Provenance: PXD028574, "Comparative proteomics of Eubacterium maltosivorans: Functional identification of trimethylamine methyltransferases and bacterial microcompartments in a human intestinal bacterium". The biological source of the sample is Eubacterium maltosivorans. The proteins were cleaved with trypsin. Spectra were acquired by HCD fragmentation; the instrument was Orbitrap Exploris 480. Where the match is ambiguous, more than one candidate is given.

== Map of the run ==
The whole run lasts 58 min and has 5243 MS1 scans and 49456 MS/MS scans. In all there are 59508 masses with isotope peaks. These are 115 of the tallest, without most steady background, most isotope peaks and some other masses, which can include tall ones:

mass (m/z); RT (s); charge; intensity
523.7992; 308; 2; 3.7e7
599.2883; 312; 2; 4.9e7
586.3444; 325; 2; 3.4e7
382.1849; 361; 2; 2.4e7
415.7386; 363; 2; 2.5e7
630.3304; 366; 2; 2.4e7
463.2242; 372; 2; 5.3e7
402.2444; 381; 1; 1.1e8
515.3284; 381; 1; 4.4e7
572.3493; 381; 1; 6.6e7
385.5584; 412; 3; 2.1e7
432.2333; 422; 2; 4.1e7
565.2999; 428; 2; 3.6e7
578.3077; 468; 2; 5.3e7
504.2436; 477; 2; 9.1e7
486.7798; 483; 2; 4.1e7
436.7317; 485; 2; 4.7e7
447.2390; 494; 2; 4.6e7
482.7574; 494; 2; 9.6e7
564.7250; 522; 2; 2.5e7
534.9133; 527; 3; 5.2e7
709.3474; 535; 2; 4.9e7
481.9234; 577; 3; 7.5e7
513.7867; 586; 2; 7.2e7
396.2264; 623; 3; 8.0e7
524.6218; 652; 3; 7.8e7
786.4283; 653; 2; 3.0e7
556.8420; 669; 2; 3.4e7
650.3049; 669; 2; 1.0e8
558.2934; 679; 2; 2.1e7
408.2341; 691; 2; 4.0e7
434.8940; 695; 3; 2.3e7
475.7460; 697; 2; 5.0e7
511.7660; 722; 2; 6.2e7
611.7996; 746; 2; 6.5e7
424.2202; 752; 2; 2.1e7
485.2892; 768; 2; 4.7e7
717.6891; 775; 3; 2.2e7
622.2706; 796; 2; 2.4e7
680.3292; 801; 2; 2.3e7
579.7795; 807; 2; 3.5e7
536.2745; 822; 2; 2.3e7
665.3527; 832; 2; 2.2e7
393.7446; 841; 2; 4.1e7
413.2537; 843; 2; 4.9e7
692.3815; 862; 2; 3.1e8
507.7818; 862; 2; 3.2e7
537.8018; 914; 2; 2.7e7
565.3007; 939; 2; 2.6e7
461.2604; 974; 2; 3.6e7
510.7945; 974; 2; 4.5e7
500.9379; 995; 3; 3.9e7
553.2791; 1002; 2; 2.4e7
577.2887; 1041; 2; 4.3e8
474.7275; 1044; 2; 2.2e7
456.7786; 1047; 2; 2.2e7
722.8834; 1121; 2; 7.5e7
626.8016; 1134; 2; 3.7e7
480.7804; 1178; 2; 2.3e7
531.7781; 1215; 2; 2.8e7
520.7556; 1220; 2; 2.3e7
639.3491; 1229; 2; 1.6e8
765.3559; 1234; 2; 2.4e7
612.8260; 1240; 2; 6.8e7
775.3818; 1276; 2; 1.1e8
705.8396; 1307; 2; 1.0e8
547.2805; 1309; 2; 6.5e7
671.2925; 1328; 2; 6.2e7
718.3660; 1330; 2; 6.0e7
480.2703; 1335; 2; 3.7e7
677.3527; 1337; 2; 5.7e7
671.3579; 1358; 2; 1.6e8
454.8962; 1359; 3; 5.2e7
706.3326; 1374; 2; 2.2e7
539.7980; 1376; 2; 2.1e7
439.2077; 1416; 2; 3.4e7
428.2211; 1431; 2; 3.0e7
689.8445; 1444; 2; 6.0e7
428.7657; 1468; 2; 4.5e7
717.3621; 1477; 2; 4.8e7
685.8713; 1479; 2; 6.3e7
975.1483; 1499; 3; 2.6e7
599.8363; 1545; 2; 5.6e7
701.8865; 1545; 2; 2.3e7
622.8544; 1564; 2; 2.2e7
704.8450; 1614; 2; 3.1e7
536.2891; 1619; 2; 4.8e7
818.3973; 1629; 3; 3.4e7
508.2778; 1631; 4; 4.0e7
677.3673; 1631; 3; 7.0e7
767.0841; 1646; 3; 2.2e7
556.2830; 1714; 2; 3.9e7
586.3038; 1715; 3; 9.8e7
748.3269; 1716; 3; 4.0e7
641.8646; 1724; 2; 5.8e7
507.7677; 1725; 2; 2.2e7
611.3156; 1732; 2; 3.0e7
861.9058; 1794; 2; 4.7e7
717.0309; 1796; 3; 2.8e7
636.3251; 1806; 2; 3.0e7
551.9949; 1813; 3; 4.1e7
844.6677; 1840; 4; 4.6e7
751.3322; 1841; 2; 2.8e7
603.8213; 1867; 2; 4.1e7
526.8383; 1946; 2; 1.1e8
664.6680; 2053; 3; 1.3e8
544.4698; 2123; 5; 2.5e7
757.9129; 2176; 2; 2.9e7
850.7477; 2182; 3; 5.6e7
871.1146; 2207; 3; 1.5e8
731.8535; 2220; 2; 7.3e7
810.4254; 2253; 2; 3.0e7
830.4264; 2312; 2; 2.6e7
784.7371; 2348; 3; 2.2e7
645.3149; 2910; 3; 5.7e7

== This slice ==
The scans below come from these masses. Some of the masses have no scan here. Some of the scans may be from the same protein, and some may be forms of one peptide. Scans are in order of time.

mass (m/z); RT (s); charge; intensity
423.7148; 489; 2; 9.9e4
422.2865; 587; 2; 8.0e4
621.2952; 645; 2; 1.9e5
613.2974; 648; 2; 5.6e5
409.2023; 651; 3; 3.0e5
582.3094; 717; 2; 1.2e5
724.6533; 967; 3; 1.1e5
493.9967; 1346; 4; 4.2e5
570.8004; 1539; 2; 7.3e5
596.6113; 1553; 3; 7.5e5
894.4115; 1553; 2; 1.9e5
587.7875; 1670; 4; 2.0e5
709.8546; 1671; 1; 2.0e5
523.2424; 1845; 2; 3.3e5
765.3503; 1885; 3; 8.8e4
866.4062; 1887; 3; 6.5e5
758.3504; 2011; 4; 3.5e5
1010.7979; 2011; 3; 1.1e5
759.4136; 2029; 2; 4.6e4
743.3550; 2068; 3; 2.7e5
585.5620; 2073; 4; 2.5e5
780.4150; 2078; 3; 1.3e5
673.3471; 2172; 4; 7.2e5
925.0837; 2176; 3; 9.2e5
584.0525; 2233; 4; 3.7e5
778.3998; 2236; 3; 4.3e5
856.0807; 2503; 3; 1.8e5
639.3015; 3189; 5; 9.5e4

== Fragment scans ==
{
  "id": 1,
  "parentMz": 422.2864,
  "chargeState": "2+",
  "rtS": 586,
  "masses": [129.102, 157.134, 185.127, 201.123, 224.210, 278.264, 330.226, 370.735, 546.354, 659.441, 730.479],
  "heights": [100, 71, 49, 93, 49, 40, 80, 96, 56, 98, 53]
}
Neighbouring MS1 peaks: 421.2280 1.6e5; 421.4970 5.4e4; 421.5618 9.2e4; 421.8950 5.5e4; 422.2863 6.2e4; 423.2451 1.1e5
Annotated peaks:
  129.102 y(1)-H2O
  659.441 y(6)
  330.226 y(6) 2+
  157.134 a(2)
  546.354 y(5)
  730.479 y(7)
  185.127 b(2)
Call: LALIKGTK, highly likely

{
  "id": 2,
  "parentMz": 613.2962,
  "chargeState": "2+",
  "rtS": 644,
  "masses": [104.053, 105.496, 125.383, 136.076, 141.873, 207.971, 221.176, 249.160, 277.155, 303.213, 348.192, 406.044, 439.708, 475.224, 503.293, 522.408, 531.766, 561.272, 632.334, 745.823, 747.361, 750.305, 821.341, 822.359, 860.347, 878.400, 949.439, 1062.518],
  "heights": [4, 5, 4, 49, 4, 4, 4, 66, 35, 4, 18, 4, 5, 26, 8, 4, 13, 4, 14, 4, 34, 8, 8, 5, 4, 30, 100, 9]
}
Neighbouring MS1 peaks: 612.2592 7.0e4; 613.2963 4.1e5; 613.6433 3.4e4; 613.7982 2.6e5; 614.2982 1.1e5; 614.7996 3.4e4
Annotated peaks:
  949.439 y(8)
  249.160 a(2)
  136.076 imm. Y
  277.155 b(2)
  747.361 y(6)
  878.400 y(7)
  475.224 y(8) 2+
  348.192 b(3)
  632.334 y(5)
  531.766 y(9) 2+
  1062.518 y(9)
  503.293 y(4)
  439.708 y(7) 2+
  303.213 y(2)
  104.053 imm. M
Call: YLAMDEAERK, almost certain

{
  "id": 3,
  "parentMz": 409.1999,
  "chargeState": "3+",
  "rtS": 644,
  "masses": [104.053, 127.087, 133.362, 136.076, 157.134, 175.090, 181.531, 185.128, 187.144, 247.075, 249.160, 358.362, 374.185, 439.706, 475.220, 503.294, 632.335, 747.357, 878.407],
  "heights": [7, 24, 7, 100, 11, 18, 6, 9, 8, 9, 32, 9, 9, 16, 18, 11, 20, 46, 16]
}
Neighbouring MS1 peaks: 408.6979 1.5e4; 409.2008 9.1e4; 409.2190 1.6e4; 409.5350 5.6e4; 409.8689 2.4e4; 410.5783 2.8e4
The same neutral mass as scan 2, in a different charge state and at about the same time. Recurring here: that scan's y(4), y(5), y(6), y(7), y(7) 2+ and y(8) 2+.
Annotated peaks:
  136.076 imm. Y
  747.357 y(6)
  249.160 a(2)
  632.335 y(5)
  475.220 y(8) 2+
  439.706 y(7) 2+
  878.407 y(7)
  503.294 y(4)
  157.134 int. LA-CO
  374.185 y(6) 2+
  247.075 int. MD
  185.128 int. LA
  104.053 imm. M
Call: YLAMDEAERK, almost certain

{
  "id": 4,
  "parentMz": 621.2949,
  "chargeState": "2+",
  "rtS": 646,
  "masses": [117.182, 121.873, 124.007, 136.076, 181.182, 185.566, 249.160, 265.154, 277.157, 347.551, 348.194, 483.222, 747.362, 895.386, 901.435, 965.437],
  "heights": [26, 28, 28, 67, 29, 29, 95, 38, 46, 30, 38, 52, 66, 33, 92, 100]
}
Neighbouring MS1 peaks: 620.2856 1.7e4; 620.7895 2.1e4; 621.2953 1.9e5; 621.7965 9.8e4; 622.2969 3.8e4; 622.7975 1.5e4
Relative to scan 2, this peptide measures about 16.00 Da heavier. Shared peaks include that scan's b(2), b(3) and y(6). Shifted by that mass, divided by the ion's charge: scan 2's y(8) to 965.437, y(8) 2+ to 483.222.
Annotated peaks:
  965.437 y(8)
  249.160 a(2)
  901.435 y(8)-CH4SO
  136.076 imm. Y
  747.362 y(6)
  483.222 y(8) 2+
  277.157 b(2)
  348.194 b(3)
Call: YLAM(ox)DEAERK, highly likely

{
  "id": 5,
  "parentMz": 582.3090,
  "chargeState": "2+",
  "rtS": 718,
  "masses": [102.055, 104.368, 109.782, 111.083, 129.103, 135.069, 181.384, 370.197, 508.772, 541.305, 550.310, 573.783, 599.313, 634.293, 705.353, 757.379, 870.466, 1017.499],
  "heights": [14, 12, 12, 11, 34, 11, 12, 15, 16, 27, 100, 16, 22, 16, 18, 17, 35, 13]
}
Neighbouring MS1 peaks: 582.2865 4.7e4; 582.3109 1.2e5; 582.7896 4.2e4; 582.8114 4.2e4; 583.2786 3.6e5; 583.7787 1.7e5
Annotated peaks:
  550.310 precursor-CH4SO 2+
  870.466 b(8)
  129.103 y(1)-H2O
  599.313 b(5)
  757.379 b(7)
  370.197 b(7)-H2O 2+
  102.055 imm. E
  1017.499 b(9)
Call: VRVEDTGLM(ox)K, more likely than not

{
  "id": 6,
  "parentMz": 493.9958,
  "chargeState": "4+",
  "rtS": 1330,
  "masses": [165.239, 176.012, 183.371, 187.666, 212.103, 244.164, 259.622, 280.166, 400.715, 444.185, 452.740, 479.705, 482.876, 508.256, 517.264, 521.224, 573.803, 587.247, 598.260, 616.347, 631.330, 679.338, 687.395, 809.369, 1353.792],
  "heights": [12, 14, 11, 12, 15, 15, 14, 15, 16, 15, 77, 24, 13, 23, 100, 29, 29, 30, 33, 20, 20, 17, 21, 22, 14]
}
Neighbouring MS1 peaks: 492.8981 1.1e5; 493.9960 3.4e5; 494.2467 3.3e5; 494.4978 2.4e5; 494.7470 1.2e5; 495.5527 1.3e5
Annotated peaks:
  587.247 b(10) 2+
  521.224 b(9)-H2O 2+
  479.705 b(8) 2+
  616.347 y(5)
  444.185 b(7) 2+
  244.164 y(2)
Call: EREHGDYATNIAMQLPK, highly likely

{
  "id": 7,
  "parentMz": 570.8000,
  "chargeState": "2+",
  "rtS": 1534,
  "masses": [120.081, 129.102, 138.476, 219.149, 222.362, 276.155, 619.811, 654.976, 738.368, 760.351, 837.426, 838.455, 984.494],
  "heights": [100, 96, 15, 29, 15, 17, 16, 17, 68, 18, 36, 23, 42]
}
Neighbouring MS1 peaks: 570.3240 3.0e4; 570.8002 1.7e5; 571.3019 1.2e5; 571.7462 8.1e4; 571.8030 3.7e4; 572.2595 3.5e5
Annotated peaks:
  120.081 imm. F
  129.102 a(2)
  738.368 y(6)
  984.494 y(8)
  837.426 y(7)
  276.155 y(2)
Call: GVFVDYALEK, highly likely

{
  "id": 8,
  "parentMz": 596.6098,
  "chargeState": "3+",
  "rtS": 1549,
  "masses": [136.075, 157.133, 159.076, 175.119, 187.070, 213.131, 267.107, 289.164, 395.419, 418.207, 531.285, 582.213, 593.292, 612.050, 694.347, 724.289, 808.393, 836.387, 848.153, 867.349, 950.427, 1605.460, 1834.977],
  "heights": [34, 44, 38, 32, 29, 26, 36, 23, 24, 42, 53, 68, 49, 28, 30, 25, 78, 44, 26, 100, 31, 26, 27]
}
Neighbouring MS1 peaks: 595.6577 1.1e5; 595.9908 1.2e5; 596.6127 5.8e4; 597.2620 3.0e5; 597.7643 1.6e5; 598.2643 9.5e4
Annotated peaks:
  867.349 b(8)
  808.393 y(6)
  582.213 b(5)
  531.285 y(4)
  418.207 y(3)
  159.076 int. AD-CO
  267.107 b(2)
  136.075 imm. Y
  175.119 y(1)
  694.347 y(5)
  187.070 int. AD
  289.164 y(2)
Call: HEEADLDGLNYLENR, almost certain

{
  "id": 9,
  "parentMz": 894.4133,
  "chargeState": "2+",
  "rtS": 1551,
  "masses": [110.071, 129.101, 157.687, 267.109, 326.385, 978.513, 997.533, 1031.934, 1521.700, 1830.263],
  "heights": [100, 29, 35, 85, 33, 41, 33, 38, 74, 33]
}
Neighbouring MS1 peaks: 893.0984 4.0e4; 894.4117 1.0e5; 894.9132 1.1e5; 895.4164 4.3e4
Annotated peaks:
  110.071 imm. H
  267.109 b(2)
  1521.700 y(13)
  978.513 y(8)
Call: HEEADLDGLNYLENR, about even

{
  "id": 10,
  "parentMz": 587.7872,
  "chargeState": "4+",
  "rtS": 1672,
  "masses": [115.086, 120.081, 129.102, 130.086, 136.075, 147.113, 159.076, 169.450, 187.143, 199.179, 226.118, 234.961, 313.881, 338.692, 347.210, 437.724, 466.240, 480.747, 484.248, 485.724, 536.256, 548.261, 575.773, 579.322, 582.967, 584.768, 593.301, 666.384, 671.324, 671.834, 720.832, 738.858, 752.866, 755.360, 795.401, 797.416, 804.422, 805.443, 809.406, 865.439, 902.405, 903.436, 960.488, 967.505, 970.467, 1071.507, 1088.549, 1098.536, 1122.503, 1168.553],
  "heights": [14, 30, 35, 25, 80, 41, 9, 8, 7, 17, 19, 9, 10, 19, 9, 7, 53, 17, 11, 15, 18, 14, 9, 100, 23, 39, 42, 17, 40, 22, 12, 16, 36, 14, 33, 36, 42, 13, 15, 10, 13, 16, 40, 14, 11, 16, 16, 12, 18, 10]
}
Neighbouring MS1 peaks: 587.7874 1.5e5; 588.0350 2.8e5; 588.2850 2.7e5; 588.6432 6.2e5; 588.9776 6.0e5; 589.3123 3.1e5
Annotated peaks:
  136.075 imm. Y
  584.768 y(11) 2+
  795.401 b(6)
  120.081 imm. F
  485.724 y(9) 2+
  548.261 y(5)
  720.832 y(14) 2+
  1168.553 y(11)
  575.773 y(11)-H2O 2+
Call: KYNLEFISANPTGPMHMGNAR, highly likely
Probably mixed in: RPPDLPQYMKDYIK, charge 3, m/z 588.64; its peaks: y(1) 147.113, b(4) 466.240, b(5) 579.322, y(5) 666.384, y(7) 960.488, b(8) 967.505, y(8) 1088.549, b(9) 1098.536

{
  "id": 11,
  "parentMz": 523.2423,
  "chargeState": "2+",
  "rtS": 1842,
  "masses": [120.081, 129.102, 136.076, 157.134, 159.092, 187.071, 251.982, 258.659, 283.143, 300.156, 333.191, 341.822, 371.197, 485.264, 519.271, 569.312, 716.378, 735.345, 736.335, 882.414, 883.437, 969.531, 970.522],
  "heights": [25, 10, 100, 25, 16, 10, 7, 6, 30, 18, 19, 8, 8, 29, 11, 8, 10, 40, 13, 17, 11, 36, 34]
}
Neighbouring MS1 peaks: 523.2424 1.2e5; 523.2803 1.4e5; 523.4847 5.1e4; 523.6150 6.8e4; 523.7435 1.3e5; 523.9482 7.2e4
Annotated peaks:
  136.076 imm. Y
  735.345 y(5)
  283.143 a(2)
  120.081 imm. F
  333.191 y(2)
  882.414 y(6)
  159.092 imm. W
  519.271 y(3)
  129.102 y(1)-H2O
Call: YFSEWWK, almost certain

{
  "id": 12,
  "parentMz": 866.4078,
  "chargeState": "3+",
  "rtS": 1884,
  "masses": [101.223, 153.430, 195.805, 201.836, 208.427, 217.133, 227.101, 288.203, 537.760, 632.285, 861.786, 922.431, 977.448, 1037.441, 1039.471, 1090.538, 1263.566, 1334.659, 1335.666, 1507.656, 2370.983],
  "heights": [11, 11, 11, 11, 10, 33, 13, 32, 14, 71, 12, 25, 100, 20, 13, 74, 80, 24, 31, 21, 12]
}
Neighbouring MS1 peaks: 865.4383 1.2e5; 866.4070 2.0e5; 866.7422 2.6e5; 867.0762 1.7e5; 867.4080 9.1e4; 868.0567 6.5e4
Annotated peaks:
  977.448 b(8)
  1263.566 y(11)
  1090.538 b(9)
  632.285 y(11) 2+
  288.203 y(2)
  1335.666 b(11) M+1
  922.431 y(8)
  1334.659 b(11)
  227.101 int. PE
Call: FRQLMGEDIPFPEDGYQGNDIR, about even

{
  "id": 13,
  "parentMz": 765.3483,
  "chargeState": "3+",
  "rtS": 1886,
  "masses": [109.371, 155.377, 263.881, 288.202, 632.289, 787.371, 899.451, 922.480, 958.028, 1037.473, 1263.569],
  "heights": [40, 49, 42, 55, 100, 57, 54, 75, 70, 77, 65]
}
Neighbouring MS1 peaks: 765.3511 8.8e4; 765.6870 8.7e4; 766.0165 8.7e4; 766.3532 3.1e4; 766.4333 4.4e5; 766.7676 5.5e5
Annotated peaks:
  632.289 y(11) 2+
  1037.473 y(9)
  1263.569 y(11)
  787.371 b(7)
  288.202 y(2)
Call: QLMGEDIPFPEDGYQGNDIR, about even

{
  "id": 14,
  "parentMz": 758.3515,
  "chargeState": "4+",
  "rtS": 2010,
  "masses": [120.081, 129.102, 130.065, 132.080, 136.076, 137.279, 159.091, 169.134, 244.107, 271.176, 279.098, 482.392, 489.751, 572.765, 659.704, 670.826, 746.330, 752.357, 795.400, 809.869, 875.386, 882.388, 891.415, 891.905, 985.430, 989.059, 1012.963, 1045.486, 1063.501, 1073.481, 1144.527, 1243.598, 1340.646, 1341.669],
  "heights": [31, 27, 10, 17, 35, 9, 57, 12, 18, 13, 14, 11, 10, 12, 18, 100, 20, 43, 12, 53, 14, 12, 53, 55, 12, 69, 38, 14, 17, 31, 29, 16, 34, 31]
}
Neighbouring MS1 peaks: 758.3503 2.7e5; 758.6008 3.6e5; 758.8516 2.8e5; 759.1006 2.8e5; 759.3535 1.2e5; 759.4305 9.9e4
Annotated peaks:
  670.826 y(11) 2+
  159.091 imm. W
  809.869 y(13) 2+
  891.415 y(14) 2+
  752.357 y(12) 2+
  1012.963 y(16) 2+
  136.076 imm. Y
  1340.646 y(11)
  1073.481 y(8)
  120.081 imm. F
  1144.527 y(9)
  746.330 b(8)
  244.107 int. GW
  1063.501 b(11)
  1243.598 y(10)
  875.386 b(9)-H2O
  1045.486 b(11)-H2O
  279.098 int. YD
  572.765 y(9) 2+
  795.400 y(6)
  882.388 y(14)-H2O 2+
Call: EKTGAGSDFLGWYDYPVAYDKEEYAR, highly likely

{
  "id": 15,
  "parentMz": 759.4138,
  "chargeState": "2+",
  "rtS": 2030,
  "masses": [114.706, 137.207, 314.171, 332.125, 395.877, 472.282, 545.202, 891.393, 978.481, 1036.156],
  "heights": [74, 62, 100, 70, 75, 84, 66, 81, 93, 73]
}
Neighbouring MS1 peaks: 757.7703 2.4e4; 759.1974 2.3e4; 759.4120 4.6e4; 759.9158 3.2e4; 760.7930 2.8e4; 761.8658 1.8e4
Annotated peaks:
  314.171 b(3)
  978.481 y(8)
  472.282 y(4)
Call: AIEILVDYEPSLR, highly likely

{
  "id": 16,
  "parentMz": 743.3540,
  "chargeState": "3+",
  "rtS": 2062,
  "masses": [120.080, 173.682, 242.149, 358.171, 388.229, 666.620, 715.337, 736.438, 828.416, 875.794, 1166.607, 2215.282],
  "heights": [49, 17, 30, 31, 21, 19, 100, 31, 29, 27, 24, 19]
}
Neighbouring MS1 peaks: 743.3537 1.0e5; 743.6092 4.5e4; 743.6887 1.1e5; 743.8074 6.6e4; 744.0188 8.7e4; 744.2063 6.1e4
Annotated peaks:
  715.337 y(7)
  120.080 imm. F
  358.171 y(7) 2+
  828.416 y(8)
  388.229 y(4)
Call: FLADQEGYETFVIPDDVGGR, about even

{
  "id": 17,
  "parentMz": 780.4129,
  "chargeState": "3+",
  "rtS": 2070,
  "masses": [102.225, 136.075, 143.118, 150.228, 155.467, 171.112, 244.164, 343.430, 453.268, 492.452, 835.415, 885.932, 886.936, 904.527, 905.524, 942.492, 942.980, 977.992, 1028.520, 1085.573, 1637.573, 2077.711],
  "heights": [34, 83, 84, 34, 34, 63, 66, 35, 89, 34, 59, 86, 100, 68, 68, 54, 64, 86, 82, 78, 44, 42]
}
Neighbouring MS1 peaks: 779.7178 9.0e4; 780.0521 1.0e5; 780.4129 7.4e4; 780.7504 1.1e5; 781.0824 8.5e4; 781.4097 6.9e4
Annotated peaks:
  885.932 y(15) 2+
  977.992 y(17) 2+
  143.118 a(2)
  1028.520 y(18) 2+
  244.164 y(2)
  171.112 b(2)
  835.415 y(14) 2+
  942.492 y(16) 2+
Call: AVITALTSTFFNEETDRKAPK, highly likely

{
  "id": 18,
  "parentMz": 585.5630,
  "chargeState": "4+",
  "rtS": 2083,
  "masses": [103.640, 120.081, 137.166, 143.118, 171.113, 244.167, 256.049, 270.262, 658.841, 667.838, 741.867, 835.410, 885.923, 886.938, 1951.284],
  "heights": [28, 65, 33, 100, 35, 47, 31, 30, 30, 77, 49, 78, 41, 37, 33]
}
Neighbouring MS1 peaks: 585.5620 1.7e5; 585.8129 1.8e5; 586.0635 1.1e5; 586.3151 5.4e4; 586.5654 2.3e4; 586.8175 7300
Same neutral mass as scan 17, at another charge and at about the same time. Shared peaks include scan 17's b(2), y(2), y(14) 2+ and y(15) 2+.
Annotated peaks:
  143.118 a(2)
  835.410 y(14) 2+
  667.838 y(11) 2+
  120.081 imm. F
  244.167 y(2)
  885.923 y(15) 2+
  171.113 b(2)
  658.841 y(11)-H2O 2+
Call: AVITALTSTFFNEETDRKAPK, highly likely

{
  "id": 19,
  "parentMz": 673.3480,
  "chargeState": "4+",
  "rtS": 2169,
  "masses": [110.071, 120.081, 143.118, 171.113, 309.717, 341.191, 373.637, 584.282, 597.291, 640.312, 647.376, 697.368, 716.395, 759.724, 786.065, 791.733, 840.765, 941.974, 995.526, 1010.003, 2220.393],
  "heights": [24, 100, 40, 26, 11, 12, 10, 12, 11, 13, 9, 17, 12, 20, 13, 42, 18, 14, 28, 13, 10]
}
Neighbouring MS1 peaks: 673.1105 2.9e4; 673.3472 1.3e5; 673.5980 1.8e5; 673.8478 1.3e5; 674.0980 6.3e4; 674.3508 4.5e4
Annotated peaks:
  120.081 imm. F
  791.733 y(22) 3+
  143.118 a(2)
  995.526 y(9)
  171.113 b(2)
  110.071 imm. H
  840.765 y(23) 3+
  697.368 y(6)
  1010.003 y(18) 2+
  716.395 y(13) 2+
  584.282 y(5)
  341.191 y(3)
Call: GLFPASVHFSTDLHSVGQIIQDGHK, highly likely

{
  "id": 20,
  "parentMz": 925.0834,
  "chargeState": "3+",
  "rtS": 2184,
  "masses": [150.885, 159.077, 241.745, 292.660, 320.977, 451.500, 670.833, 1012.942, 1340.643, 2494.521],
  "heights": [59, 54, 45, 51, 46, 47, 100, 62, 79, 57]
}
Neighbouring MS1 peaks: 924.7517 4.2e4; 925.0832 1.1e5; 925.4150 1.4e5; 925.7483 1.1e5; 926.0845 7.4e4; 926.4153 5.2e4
Against scan 14, this peptide measures about 257.15 Da lighter. Shared peaks include that scan's y(11), y(11) 2+ and y(16) 2+.
Annotated peaks:
  670.833 y(11) 2+
  1340.643 y(11)
  1012.942 y(16) 2+
  159.077 b(2)
Call: TGAGSDFLGWYDYPVAYDKEEYAR, about even

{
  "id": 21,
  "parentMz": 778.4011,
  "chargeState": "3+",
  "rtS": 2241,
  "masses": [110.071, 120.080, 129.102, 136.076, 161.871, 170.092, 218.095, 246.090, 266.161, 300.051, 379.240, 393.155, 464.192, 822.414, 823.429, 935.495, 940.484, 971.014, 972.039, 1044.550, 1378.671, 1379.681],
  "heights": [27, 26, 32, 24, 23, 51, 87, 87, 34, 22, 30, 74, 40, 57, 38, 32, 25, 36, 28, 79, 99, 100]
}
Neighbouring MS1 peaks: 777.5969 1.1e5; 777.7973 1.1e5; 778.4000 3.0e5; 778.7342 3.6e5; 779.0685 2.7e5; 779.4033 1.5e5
Annotated peaks:
  1379.681 y(12) M+1
  1378.671 y(12)
  246.090 b(2)
  218.095 a(2)
  1044.550 y(18) 2+
  393.155 b(3)
  822.414 b(14) 2+
  464.192 b(4)
  971.014 y(17) 2+
  266.161 int. HK
  935.495 y(16) 2+
  129.102 y(1)-H2O
  379.240 int. LHK
  110.071 imm. H
  120.080 imm. F
  136.076 imm. Y
Call: NMFALLHKPGYEELTEALEK, highly likely

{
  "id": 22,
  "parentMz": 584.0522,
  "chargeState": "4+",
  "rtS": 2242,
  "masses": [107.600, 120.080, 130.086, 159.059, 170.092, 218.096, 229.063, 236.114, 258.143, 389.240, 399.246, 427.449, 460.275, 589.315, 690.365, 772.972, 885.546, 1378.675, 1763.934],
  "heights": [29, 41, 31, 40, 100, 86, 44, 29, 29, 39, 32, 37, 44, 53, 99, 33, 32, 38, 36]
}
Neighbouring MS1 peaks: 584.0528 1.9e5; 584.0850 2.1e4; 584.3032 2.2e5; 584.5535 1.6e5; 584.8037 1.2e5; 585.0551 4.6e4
Annotated peaks:
  690.365 b(6)
  218.096 a(2)
  589.315 y(5)
  460.275 y(4)
  229.063 b(2)-NH3
  120.080 imm. F
  389.240 y(3)
  1378.675 y(12)
  130.086 y(1)-NH3
  258.143 y(2)-H2O
Call: NMFALLHKPGYEELTEALEK, highly likely

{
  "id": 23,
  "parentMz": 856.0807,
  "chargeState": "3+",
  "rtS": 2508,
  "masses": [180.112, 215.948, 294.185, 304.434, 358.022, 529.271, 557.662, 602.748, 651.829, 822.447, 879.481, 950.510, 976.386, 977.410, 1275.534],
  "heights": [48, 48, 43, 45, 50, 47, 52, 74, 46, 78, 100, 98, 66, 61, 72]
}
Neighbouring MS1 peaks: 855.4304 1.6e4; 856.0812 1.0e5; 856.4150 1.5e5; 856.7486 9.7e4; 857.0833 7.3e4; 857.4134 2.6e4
Annotated peaks:
  879.481 y(8)
  950.510 y(9)
  822.447 y(7)
  602.748 b(10) 2+
  1275.534 b(11)
  976.386 b(8)
  294.185 y(2)
Call: HMDIDNSYVEAVEIAGPGFINFK, highly likely

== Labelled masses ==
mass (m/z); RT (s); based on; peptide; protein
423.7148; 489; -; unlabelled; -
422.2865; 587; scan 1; LALIKGTK; argS
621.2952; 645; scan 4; YLAM(ox)DEAERK; argS
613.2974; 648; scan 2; YLAMDEAERK; argS
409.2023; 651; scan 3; YLAMDEAERK; argS
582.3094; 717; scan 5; VRVEDTGLM(ox)K (uncertain); argS, if the peptide is right
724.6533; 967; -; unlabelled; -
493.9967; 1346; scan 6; EREHGDYATNIAMQLPK; argS
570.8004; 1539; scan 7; GVFVDYALEK; argS
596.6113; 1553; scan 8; HEEADLDGLNYLENR; pgi
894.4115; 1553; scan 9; HEEADLDGLNYLENR (uncertain); pgi, if the peptide is right
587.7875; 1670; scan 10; KYNLEFISANPTGPMHMGNAR; argS
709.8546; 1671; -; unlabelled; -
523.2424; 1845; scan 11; YFSEWWK; pgi
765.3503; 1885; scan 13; QLMGEDIPFPEDGYQGNDIR (uncertain); argS, if the peptide is right
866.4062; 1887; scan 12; FRQLMGEDIPFPEDGYQGNDIR (uncertain); argS, if the peptide is right
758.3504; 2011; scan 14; EKTGAGSDFLGWYDYPVAYDKEEYAR; pgi
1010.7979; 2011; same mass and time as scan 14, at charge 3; EKTGAGSDFLGWYDYPVAYDKEEYAR; pgi
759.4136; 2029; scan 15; AIEILVDYEPSLR; pgi
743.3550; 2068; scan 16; FLADQEGYETFVIPDDVGGR (uncertain); pgi, if the peptide is right
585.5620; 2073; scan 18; AVITALTSTFFNEETDRKAPK; pgi
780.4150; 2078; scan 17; AVITALTSTFFNEETDRKAPK; pgi
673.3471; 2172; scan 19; GLFPASVHFSTDLHSVGQIIQDGHK; pgi
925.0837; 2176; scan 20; TGAGSDFLGWYDYPVAYDKEEYAR (uncertain); pgi, if the peptide is right
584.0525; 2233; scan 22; NMFALLHKPGYEELTEALEK; pgi
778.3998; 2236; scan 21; NMFALLHKPGYEELTEALEK; pgi
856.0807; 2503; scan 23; HMDIDNSYVEAVEIAGPGFINFK; argS
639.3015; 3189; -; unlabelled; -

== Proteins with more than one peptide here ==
- Scans 1, 2, 3, 4, 6, 7, 10 and 23: 6 peptides of Arginine--tRNA ligase (argS, A0A4P9CDE5). These scans cover residues 44-60, 76-98, 128-148, 231-250 and 539-546 of its 564 residues. Scans 5, 12 and 13 may belong here too.
- Scans 8, 11, 14, 15, 17, 18, 19, 21 and 22: 7 peptides of Glucose-6-phosphate isomerase (pgi, A0A4V1GLI7). These scans cover residues 33-58, 87-107, 261-280, 293-317, 337-351 and 422-441 of its 446 residues. Scans 9, 16 and 20 may belong here too.